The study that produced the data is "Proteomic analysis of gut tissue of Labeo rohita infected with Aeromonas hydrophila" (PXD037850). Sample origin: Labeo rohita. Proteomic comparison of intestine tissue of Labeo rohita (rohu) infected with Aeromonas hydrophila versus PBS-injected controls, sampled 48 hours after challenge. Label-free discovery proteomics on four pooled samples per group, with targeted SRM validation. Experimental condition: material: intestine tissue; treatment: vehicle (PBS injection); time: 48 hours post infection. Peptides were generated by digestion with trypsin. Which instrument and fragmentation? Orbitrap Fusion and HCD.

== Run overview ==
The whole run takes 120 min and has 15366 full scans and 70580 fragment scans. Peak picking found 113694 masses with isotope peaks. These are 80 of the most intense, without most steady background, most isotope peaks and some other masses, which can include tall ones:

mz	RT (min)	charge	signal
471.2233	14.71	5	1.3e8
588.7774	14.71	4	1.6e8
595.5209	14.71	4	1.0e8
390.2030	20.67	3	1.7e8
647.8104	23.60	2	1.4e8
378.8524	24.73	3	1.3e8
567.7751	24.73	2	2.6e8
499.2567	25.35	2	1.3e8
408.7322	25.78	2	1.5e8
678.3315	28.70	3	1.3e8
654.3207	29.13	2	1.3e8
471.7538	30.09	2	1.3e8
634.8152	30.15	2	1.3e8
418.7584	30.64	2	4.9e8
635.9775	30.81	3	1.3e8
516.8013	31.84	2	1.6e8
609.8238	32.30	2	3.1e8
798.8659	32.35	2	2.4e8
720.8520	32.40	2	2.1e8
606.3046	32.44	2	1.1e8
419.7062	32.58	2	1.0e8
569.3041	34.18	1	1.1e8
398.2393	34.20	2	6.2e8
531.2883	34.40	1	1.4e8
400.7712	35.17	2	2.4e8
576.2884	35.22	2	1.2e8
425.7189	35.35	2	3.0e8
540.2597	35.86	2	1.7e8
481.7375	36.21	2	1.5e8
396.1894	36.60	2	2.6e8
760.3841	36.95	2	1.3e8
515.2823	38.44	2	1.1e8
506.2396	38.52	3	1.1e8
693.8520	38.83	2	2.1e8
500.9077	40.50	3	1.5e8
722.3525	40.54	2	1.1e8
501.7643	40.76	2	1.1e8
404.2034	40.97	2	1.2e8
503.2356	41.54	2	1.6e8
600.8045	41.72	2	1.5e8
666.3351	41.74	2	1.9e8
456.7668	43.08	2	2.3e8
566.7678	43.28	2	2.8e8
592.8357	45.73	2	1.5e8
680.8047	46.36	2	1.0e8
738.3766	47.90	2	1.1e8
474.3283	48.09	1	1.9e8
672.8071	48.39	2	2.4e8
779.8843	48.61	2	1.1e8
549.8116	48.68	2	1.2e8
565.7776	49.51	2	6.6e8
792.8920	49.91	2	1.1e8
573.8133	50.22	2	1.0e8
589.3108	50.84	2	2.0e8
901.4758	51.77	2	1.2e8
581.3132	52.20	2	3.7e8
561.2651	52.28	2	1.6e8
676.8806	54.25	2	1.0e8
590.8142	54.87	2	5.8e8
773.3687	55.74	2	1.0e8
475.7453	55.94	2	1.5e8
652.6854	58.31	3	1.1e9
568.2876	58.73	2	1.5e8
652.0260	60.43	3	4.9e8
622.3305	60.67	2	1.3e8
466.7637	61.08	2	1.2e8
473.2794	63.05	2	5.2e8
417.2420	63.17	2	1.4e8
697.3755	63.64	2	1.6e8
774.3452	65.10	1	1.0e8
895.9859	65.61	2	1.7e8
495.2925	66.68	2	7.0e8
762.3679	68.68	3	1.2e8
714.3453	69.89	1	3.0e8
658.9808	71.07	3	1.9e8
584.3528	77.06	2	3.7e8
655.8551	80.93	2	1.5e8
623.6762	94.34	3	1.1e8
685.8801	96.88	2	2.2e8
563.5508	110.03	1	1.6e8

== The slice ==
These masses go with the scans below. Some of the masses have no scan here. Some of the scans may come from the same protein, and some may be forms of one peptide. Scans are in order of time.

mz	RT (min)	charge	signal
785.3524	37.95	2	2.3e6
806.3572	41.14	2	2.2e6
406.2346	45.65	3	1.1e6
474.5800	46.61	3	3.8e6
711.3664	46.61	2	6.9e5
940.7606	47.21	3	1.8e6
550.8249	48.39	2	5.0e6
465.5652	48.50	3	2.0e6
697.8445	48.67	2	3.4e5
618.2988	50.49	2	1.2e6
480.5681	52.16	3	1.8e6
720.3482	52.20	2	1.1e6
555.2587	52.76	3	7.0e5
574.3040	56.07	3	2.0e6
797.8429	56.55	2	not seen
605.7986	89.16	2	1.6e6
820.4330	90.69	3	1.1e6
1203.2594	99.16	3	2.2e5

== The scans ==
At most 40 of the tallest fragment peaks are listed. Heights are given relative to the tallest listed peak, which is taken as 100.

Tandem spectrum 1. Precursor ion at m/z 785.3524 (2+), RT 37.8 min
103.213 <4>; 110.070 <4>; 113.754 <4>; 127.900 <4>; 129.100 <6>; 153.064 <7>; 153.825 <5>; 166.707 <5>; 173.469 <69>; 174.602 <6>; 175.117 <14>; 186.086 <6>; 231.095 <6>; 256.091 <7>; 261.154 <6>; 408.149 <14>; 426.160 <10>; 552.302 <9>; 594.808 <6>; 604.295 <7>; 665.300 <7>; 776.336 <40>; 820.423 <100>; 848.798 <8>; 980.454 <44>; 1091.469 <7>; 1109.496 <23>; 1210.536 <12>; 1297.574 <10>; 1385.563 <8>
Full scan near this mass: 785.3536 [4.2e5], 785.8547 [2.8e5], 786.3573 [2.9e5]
Fragment ions:
175.117 y_1 +R
820.423 y_7
980.454 y_8 +C[Carbamidomethyl]
1109.496 y_9 +E
1210.536 y_10 +T
1297.574 y_11 +S
186.086 b_2 +QG
256.091 b_3-NH3
776.336 parent-H2O^2
231.095 internal TE
Potential peptides:
  QGSSTEC[Carbamidomethyl]PGNTLYR (99%)
Source protein: N-acetylmuramoyl-L-alanine amidase (H4Q32_009704, A0ABQ8MSZ5)

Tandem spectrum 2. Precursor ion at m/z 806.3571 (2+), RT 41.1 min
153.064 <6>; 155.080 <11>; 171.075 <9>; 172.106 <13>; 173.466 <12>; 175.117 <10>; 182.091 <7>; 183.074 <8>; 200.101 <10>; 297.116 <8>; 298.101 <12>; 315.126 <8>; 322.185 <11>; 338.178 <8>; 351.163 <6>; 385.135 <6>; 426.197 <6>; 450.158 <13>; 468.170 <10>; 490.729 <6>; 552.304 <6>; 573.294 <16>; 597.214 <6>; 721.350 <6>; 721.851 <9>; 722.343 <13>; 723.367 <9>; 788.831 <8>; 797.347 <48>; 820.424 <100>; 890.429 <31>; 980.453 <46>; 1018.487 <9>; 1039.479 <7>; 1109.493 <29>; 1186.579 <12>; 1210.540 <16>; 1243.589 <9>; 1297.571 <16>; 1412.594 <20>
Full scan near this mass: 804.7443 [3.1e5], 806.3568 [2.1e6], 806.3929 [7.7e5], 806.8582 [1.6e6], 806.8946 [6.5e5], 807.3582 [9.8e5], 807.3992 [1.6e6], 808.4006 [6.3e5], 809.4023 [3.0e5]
Fragment ions:
175.117 y_1 +R
338.178 y_2 +Y
552.304 y_4 +TL
723.367 y_6 +GN
820.424 y_7 +P
980.453 y_8 +C[Carbamidomethyl]
490.729 y_8^2
1109.493 y_9 +E
1210.540 y_10 +T
1297.571 y_11 +S
1412.594 y_12 +D
200.101 b_2 +QA
315.126 b_3 +D
182.091 b_2-H2O
183.074 b_2-NH3
297.116 b_3-H2O
298.101 b_3-NH3
385.135 b_4-NH3
172.106 a_2
797.347 parent-H2O^2
155.080 internal PG
Potential peptides:
  QADSTEC[Carbamidomethyl]PGNTLYR (99%)
Source protein: N-acetylmuramoyl-L-alanine amidase (H4Q32_009704, A0ABQ8MSZ5)

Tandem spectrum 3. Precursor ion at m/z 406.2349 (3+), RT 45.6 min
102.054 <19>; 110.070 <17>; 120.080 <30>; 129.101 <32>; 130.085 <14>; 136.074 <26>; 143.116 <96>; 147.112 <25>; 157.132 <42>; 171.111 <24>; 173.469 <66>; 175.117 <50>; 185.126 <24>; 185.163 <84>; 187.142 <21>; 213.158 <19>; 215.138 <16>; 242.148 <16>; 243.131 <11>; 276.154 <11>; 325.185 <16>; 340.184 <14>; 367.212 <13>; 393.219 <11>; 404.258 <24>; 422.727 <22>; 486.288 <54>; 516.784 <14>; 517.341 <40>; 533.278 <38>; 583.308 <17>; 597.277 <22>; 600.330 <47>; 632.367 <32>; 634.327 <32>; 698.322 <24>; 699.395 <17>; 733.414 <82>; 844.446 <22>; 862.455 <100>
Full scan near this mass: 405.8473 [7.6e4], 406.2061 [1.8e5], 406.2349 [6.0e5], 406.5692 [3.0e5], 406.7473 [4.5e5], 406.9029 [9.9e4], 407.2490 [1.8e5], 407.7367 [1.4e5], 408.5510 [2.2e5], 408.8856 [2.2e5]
Fragment ions:
175.117 y_1 +R
404.258 y_3 +TK
517.341 y_4 +L
632.367 y_5 +D
733.414 y_6 +T
367.212 y_6^2
862.455 y_7 +E
516.784 y_9^2 +GI
185.126 b_2 +IA
242.148 b_3 +G
844.446 y_7-H2O
422.727 y_7-H2O^2
157.132 a_2
102.054 Imm-E
Potential peptides:
  IAGIETDLTKR (99%)
Source protein: N-acetylmuramoyl-L-alanine amidase (H4Q32_009704, A0ABQ8MSZ5)

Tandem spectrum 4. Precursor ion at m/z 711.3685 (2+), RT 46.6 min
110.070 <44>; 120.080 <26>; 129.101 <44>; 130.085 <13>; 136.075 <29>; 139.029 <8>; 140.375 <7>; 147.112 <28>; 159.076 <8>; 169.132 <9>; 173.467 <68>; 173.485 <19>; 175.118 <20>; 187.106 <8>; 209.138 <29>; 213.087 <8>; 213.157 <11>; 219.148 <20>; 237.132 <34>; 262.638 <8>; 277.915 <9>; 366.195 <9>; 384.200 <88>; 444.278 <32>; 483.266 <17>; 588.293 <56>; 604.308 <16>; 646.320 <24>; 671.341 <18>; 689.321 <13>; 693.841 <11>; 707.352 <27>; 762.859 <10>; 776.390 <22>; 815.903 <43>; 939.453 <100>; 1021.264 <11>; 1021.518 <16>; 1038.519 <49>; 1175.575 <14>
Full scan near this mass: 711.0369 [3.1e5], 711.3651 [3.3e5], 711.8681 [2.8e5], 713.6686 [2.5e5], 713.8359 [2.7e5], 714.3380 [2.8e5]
Fragment ions:
147.112 y_1 +K
444.278 y_4 +PSI
604.308 y_5 +C[Carbamidomethyl]
776.390 y_7 +AT
939.453 y_8 +Y
1038.519 y_9 +V
1175.575 y_10 +H
588.293 y_10^2
384.200 b_3 +FVH
483.266 b_4 +V
129.101 y_1-H2O
130.085 y_1-NH3
219.148 a_2
209.138 internal VH-CO
237.132 internal VH
110.070 Imm-H
120.080 Imm-F
136.075 Imm-Y
Potential peptides:
  FVHVYATC[Carbamidomethyl]PSIK (99%)
Source protein: N-acetylmuramoyl-L-alanine amidase (H4Q32_009704, A0ABQ8MSZ5)

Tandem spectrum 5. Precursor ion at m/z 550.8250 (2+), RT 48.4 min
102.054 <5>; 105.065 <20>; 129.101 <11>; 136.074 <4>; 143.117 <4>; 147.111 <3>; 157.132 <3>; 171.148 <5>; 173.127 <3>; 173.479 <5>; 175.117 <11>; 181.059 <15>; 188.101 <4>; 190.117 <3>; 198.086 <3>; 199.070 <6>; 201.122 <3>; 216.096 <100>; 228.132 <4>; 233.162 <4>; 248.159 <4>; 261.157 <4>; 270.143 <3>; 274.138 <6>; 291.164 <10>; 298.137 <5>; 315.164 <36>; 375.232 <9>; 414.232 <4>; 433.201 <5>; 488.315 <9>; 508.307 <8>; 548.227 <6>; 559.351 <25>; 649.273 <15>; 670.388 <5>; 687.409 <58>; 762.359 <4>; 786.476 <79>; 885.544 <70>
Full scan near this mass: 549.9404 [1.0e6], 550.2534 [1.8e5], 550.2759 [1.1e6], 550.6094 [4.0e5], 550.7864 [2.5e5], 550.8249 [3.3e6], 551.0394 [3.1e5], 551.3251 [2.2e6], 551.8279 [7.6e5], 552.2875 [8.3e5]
Fragment ions:
175.117 y_1 +R
375.232 y_3 +TV
488.315 y_4 +L
559.351 y_5 +A
687.409 y_6 +Q
786.476 y_7 +V
885.544 y_8 +V
216.096 b_2 +SQ
315.164 b_3 +V
414.232 b_4 +V
670.388 y_6-NH3
198.086 b_2-H2O
199.070 b_2-NH3
298.137 b_3-NH3
188.101 a_2
173.127 internal TV-CO
201.122 internal TV
228.132 internal QV
Potential peptides:
  SQVVQALTVR (99%)
Source protein: N-acetylmuramoyl-L-alanine amidase (H4Q32_009704, A0ABQ8MSZ5)

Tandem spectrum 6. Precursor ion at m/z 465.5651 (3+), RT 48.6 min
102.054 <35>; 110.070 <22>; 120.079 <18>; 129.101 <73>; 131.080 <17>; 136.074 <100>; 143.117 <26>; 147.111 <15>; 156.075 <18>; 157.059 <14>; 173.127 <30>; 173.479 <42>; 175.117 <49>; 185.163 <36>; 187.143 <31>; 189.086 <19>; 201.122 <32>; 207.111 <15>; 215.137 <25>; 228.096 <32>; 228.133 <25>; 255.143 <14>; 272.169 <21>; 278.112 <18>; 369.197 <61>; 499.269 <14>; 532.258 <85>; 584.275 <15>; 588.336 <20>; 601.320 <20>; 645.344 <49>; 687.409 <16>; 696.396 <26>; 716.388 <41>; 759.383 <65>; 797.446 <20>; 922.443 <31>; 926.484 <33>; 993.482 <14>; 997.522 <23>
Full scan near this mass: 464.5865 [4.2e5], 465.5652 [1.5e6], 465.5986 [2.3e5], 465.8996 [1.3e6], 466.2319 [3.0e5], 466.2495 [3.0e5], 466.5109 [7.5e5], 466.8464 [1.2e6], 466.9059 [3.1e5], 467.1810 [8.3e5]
Fragment ions:
175.117 y_1 +R
369.197 y_3 +GH
532.258 y_4 +Y
645.344 y_5 +L
759.383 y_6 +N
922.443 y_7 +Y
993.482 y_8 +A
584.275 y_10^2 +SS
228.133 b_3 +GGL
173.127 internal LS-CO
201.122 internal LS
278.112 internal YN
110.070 Imm-H
136.074 Imm-Y
Potential peptides:
  GGLSSAYNLYGHR (99%)
Source protein: N-acetylmuramoyl-L-alanine amidase (H4Q32_009704, A0ABQ8MSZ5)

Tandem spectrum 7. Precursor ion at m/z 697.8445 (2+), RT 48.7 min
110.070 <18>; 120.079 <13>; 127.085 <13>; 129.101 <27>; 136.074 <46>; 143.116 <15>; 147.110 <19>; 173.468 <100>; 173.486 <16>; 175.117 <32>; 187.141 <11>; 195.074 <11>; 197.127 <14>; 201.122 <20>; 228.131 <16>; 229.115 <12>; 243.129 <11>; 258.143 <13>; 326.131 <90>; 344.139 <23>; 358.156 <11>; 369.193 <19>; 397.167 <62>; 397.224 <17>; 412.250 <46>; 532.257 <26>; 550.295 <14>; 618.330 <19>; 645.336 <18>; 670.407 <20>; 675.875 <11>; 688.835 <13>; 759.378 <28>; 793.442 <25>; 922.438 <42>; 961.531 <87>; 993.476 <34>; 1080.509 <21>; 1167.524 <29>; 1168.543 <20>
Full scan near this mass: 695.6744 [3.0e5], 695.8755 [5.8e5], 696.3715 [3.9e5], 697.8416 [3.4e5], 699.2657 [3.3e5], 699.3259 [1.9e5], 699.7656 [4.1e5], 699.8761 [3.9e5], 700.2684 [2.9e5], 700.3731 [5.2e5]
The same neutral mass as scan 6, in a different charge state and at about the same time. The peaks in common include scan 6's b_3, y_1, y_3, y_4, y_5, y_6, y_7 and y_8.
Fragment ions:
175.117 y_1 +R
369.193 y_3 +GH
532.257 y_4 +Y
645.336 y_5 +L
759.378 y_6 +N
922.438 y_7 +Y
993.476 y_8 +A
1080.509 y_9 +S
228.131 b_3 +GGL
688.835 parent-H2O^2
258.143 internal GLS
110.070 Imm-H
136.074 Imm-Y
Potential peptides:
  GGLSSAYNLYGHR (99%)
Source protein: N-acetylmuramoyl-L-alanine amidase (H4Q32_009704, A0ABQ8MSZ5)

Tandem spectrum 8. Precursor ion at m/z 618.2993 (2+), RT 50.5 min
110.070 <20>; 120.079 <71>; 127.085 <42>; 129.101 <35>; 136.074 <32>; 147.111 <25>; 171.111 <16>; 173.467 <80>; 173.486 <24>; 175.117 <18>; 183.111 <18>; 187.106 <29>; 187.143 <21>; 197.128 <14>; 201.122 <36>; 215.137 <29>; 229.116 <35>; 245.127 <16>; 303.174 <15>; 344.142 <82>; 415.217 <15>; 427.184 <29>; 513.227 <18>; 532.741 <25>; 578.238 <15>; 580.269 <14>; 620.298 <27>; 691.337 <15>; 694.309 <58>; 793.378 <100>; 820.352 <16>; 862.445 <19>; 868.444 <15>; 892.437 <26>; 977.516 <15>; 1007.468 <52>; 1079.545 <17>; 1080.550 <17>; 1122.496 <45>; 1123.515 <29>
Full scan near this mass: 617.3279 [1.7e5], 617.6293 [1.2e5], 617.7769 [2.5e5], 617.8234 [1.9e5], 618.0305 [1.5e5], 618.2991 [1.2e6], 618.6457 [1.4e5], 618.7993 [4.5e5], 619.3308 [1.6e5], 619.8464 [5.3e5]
Fragment ions:
147.111 y_1 +K
580.269 y_5
694.309 y_6 +N
793.378 y_7 +V
892.437 y_8 +V
1007.468 y_9 +D
1122.496 y_10 +D
229.116 b_2 +LD
344.142 b_3 +D
129.101 y_1-H2O
201.122 a_2
120.079 Imm-F
Potential peptides:
  LDDVVNNGFDK (99%)
Source protein: N-acetylmuramoyl-L-alanine amidase (H4Q32_009704, A0ABQ8MSZ5)

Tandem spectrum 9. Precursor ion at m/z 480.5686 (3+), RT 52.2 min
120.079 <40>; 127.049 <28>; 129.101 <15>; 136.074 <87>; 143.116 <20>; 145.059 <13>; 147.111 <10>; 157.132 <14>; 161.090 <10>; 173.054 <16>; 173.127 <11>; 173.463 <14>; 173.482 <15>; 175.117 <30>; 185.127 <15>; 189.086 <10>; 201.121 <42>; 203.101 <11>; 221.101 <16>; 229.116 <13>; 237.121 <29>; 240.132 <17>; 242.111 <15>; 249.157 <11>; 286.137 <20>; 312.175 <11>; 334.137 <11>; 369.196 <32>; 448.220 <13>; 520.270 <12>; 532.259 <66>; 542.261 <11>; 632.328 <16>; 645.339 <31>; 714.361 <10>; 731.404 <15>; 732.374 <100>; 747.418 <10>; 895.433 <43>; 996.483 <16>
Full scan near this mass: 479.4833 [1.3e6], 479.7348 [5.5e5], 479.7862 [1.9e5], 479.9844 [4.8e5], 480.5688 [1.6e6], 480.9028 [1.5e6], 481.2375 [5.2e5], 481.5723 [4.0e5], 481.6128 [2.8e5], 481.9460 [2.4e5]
Fragment ions:
175.117 y_1 +R
312.175 y_2 +H
369.196 y_3 +G
532.259 y_4 +Y
645.339 y_5 +L
732.374 y_6 +S
895.433 y_7 +Y
448.220 y_7^2
996.483 y_8 +T
542.261 y_9^2 +S
173.054 b_2 +GD
286.137 b_3 +L
714.361 y_6-H2O
145.059 a_2
157.132 internal LA-CO
161.090 internal ST-CO
173.127 internal SL-CO
185.127 internal LA
189.086 internal ST
201.121 internal SL
229.116 internal DL
136.074 Imm-Y
Potential peptides:
  GDLASTYSLYGHR (99%)
Source protein: N-acetylmuramoyl-L-alanine amidase (H4Q32_009704, A0ABQ8MSZ5)

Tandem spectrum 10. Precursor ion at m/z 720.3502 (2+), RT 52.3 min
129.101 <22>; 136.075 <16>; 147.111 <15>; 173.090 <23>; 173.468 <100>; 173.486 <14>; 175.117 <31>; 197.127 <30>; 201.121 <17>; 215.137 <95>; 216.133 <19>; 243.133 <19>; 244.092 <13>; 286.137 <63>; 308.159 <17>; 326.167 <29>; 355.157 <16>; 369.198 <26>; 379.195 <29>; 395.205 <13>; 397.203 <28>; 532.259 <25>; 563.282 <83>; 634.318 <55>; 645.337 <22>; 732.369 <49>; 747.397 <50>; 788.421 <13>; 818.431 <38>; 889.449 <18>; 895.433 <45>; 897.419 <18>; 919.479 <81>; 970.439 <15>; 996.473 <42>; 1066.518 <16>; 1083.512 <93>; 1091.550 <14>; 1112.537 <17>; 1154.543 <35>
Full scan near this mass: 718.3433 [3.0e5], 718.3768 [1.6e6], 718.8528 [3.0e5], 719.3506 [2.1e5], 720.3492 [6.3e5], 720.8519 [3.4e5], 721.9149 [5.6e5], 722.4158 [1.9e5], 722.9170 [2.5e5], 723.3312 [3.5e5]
The same neutral mass as scan 9, at another charge and at about the same time. Shared peaks include scan 9's b_3, y_1, y_3, y_4, y_5, y_6, y_7 and y_8.
Fragment ions:
175.117 y_1 +R
369.198 y_3 +GH
532.259 y_4 +Y
645.337 y_5 +L
732.369 y_6 +S
895.433 y_7 +Y
996.473 y_8 +T
1083.512 y_9 +S
1154.543 y_10 +A
634.318 y_11^2 +L
286.137 b_3 +GDL
136.075 Imm-Y
Potential peptides:
  GDLASTYSLYGHR (99%)
Source protein: N-acetylmuramoyl-L-alanine amidase (H4Q32_009704, A0ABQ8MSZ5)

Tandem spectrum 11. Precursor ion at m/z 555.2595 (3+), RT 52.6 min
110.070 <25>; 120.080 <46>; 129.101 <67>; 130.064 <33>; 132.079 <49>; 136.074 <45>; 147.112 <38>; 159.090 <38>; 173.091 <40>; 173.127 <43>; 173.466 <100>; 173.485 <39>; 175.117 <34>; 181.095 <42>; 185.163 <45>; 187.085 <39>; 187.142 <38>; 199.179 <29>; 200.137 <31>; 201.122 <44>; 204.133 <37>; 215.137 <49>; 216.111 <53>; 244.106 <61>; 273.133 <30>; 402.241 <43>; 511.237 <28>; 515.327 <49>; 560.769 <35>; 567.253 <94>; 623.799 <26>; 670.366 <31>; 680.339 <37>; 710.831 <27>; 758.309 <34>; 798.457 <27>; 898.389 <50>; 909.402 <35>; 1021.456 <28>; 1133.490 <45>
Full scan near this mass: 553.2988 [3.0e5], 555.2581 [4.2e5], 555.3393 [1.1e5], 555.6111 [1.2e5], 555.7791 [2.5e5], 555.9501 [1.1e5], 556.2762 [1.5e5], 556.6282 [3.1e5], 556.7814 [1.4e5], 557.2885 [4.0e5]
Fragment ions:
147.112 y_1 +K
1021.456 y_10
511.237 y_10^2
560.769 y_11^2 +V
710.831 y_13^2 +NW
244.106 b_2 +GW
129.101 y_1-H2O
216.111 a_2
110.070 Imm-H
136.074 Imm-Y
159.090 Imm-W
Potential peptides:
  GWNWVGAHTSGYNSK (90%)
Source protein: N-acetylmuramoyl-L-alanine amidase (H4Q32_009704, A0ABQ8MSZ5)

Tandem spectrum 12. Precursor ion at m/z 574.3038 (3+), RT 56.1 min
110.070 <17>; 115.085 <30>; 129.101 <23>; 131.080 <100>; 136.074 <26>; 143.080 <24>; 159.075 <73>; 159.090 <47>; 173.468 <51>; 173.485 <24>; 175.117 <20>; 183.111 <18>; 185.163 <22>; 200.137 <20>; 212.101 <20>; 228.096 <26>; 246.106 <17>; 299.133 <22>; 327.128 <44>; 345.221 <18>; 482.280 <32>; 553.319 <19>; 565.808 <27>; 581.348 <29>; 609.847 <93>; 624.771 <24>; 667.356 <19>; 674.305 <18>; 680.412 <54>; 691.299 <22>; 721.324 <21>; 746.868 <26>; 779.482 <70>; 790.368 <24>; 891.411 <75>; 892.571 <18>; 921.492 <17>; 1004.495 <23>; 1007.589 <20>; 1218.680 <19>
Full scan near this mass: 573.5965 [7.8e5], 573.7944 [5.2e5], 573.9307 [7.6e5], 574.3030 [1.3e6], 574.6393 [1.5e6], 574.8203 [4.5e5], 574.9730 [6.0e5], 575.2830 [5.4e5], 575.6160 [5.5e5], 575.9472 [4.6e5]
Fragment ions:
175.117 y_1 +R
345.221 y_3 +GL
482.280 y_4 +H
581.348 y_5 +V
680.412 y_6 +V
779.482 y_7 +V
892.571 y_8 +I
1007.589 y_9 +D
1218.680 y_11 +PN
609.847 y_11^2
667.356 y_12^2 +D
159.075 b_2 +SA
246.106 b_3 +S
228.096 b_3-H2O
299.133 b_4-H2O
131.080 a_2
115.085 internal AA-CO
143.080 internal AA
212.101 internal PN
327.128 internal DPN
110.070 Imm-H
Potential peptides:
  SASAADPNDIVVVHGLR (99%)
Source protein: 3-ketoacyl-peroxisomal (ROHU_028456, A0A498LP08)

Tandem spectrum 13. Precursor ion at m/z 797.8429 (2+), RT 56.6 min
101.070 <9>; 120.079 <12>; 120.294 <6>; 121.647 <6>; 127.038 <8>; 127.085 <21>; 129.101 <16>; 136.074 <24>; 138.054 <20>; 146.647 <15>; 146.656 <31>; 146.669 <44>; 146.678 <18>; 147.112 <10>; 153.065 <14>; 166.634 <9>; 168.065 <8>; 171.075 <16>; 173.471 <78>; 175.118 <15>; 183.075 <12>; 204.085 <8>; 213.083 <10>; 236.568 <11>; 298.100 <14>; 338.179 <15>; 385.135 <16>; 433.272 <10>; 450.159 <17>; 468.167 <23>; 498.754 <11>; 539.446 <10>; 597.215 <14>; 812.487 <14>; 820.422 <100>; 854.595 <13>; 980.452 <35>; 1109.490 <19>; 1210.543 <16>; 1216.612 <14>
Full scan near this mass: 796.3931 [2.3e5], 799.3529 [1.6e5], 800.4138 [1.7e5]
Relative to scan 2, this peptide measures about 17.03 Da lighter. Shared peaks include scan 2's y_1, y_2, y_7, y_8, y_9 and y_10. Shifted by that mass: scan 2's b_2 to 183.075, b_3 to 298.100.
Fragment ions:
175.118 y_1 +R
338.179 y_2 +Y
820.422 y_7
980.452 y_8 +C[Carbamidomethyl]
1109.490 y_9 +E
1210.543 y_10 +T
183.075 b_2 +[Gln->pyro-Glu]-QA
298.100 b_3 +D
385.135 b_4 +S
468.167 b_5-H2O
597.215 b_6-H2O
101.070 Imm-Q
136.074 Imm-Y
Potential peptides:
  [Gln->pyro-Glu]-QADSTEC[Carbamidomethyl]PGNTLYR (99%)
Source protein: N-acetylmuramoyl-L-alanine amidase (H4Q32_009704, A0ABQ8MSZ5)

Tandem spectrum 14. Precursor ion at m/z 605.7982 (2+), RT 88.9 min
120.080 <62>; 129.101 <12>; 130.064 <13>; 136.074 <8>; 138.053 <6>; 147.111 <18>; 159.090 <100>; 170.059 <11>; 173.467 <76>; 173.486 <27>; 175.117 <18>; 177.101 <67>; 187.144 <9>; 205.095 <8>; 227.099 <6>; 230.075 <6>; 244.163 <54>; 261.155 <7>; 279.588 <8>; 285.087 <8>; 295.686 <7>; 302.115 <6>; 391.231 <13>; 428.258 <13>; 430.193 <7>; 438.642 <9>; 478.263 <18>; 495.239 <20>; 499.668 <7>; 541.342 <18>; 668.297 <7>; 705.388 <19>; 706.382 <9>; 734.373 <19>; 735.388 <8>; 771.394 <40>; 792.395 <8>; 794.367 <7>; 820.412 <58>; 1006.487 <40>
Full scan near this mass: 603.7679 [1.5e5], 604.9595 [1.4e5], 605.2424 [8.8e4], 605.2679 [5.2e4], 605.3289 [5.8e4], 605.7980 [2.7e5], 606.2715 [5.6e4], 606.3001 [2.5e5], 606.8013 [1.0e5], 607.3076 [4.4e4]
Fragment ions:
147.111 y_1 +K
244.163 y_2 +P
391.231 y_3 +F
478.263 y_4 +S
705.388 y_6 +NI
820.412 y_7 +D
1006.487 y_8 +W
205.095 b_2 +GF
129.101 y_1-H2O
495.239 y_8-NH3^2
177.101 a_2
230.075 internal DN
430.193 internal DNIS
120.080 Imm-F
159.090 Imm-W
Potential peptides:
  GFWDNISFPK (99%)
Source protein: N-acetylmuramoyl-L-alanine amidase (H4Q32_009704, A0ABQ8MSZ5)

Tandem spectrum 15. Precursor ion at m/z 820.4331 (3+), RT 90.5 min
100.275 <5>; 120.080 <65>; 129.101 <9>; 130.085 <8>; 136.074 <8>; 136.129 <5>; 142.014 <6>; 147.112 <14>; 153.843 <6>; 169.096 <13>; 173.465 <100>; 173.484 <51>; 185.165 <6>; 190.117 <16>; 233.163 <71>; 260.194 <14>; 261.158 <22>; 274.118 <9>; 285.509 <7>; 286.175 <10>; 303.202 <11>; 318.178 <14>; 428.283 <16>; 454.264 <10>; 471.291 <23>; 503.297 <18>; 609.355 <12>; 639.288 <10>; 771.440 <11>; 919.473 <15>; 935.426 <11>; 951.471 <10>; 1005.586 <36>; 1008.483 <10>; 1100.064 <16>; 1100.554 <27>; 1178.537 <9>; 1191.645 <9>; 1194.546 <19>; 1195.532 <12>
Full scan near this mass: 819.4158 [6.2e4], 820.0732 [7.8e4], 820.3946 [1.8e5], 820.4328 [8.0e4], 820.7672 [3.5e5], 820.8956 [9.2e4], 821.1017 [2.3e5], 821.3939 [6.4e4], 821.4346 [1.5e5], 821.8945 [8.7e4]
Fragment ions:
147.112 y_1 +K
260.194 y_2 +I
609.355 y_5 +SYV
1005.586 y_9
503.297 y_9^2
1191.645 y_11 +AD
1100.064 y_21^2
261.158 b_2 +FL
318.178 b_3 +G
1100.554 b_21^2
129.101 y_1-H2O
130.085 y_1-NH3
233.163 a_2
120.080 Imm-F
136.074 Imm-Y
Potential peptides:
  FLGELSDAHNLAADPSVISYVIK (90%)
Source protein: N-acetylmuramoyl-L-alanine amidase (H4Q32_009704, A0ABQ8MSZ5)

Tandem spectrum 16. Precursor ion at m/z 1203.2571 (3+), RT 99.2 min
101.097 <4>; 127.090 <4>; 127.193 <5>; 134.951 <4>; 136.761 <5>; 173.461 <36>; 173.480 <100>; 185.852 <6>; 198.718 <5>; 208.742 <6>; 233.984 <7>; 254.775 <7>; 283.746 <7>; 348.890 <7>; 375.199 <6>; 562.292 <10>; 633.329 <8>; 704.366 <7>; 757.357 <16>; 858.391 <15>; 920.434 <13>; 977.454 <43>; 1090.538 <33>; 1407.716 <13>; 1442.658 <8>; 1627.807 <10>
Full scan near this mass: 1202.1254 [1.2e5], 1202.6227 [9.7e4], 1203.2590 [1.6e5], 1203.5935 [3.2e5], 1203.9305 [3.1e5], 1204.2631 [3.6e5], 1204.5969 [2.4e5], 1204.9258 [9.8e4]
Fragment ions:
562.292 y_5
633.329 y_6 +A
704.366 y_7 +A
920.434 y_9 +SE
977.454 y_10 +G
1090.538 y_11 +L
1407.716 y_14 +GFI
858.391 b_7
1442.658 b_13
757.357 b_14^2 +A
Potential peptides:
  VYTHEDLPSLATDAIITGGMDGFILGSEAASSNVR (90%)
Source protein: N-acetylmuramoyl-L-alanine amidase (H4Q32_009704, A0ABQ8MSZ5)

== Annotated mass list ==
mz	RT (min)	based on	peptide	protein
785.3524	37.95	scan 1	QGSSTEC[Carbamidomethyl]PGNTLYR	N-acetylmuramoyl-L-alanine amidase (A0ABQ8MSZ5)
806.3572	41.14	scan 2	QADSTEC[Carbamidomethyl]PGNTLYR	N-acetylmuramoyl-L-alanine amidase (A0ABQ8MSZ5)
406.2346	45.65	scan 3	IAGIETDLTKR	N-acetylmuramoyl-L-alanine amidase (A0ABQ8MSZ5)
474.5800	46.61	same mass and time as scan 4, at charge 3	FVHVYATC[Carbamidomethyl]PSIK	N-acetylmuramoyl-L-alanine amidase (A0ABQ8MSZ5)
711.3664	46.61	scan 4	FVHVYATC[Carbamidomethyl]PSIK	N-acetylmuramoyl-L-alanine amidase (A0ABQ8MSZ5)
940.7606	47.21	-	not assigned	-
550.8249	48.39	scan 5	SQVVQALTVR	N-acetylmuramoyl-L-alanine amidase (A0ABQ8MSZ5)
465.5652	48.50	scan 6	GGLSSAYNLYGHR	N-acetylmuramoyl-L-alanine amidase (A0ABQ8MSZ5)
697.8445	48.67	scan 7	GGLSSAYNLYGHR	N-acetylmuramoyl-L-alanine amidase (A0ABQ8MSZ5)
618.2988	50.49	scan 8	LDDVVNNGFDK	N-acetylmuramoyl-L-alanine amidase (A0ABQ8MSZ5)
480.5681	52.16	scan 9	GDLASTYSLYGHR	N-acetylmuramoyl-L-alanine amidase (A0ABQ8MSZ5)
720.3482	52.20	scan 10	GDLASTYSLYGHR	N-acetylmuramoyl-L-alanine amidase (A0ABQ8MSZ5)
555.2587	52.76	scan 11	GWNWVGAHTSGYNSK	N-acetylmuramoyl-L-alanine amidase (A0ABQ8MSZ5)
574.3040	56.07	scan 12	SASAADPNDIVVVHGLR	3-ketoacyl-peroxisomal (A0A498LP08)
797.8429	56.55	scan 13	[Gln->pyro-Glu]-QADSTEC[Carbamidomethyl]PGNTLYR	N-acetylmuramoyl-L-alanine amidase (A0ABQ8MSZ5)
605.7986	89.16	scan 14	GFWDNISFPK	N-acetylmuramoyl-L-alanine amidase (A0ABQ8MSZ5)
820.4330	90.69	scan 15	FLGELSDAHNLAADPSVISYVIK	N-acetylmuramoyl-L-alanine amidase (A0ABQ8MSZ5)
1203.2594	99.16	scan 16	VYTHEDLPSLATDAIITGGMDGFILGSEAASSNVR	N-acetylmuramoyl-L-alanine amidase (A0ABQ8MSZ5)

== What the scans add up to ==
- Scans 1, 2, 3, 4, 5, 6, 7, 8, 9, 10, 11, 13, 14, 15 and 16: 12 peptides of N-acetylmuramoyl-L-alanine amidase (H4Q32_009704, A0ABQ8MSZ5). These scans cover residues 283-294, 373-387, 422-448, 520-553, 627-671, 718-727, 738-748 and 888-914 of its 944 residues.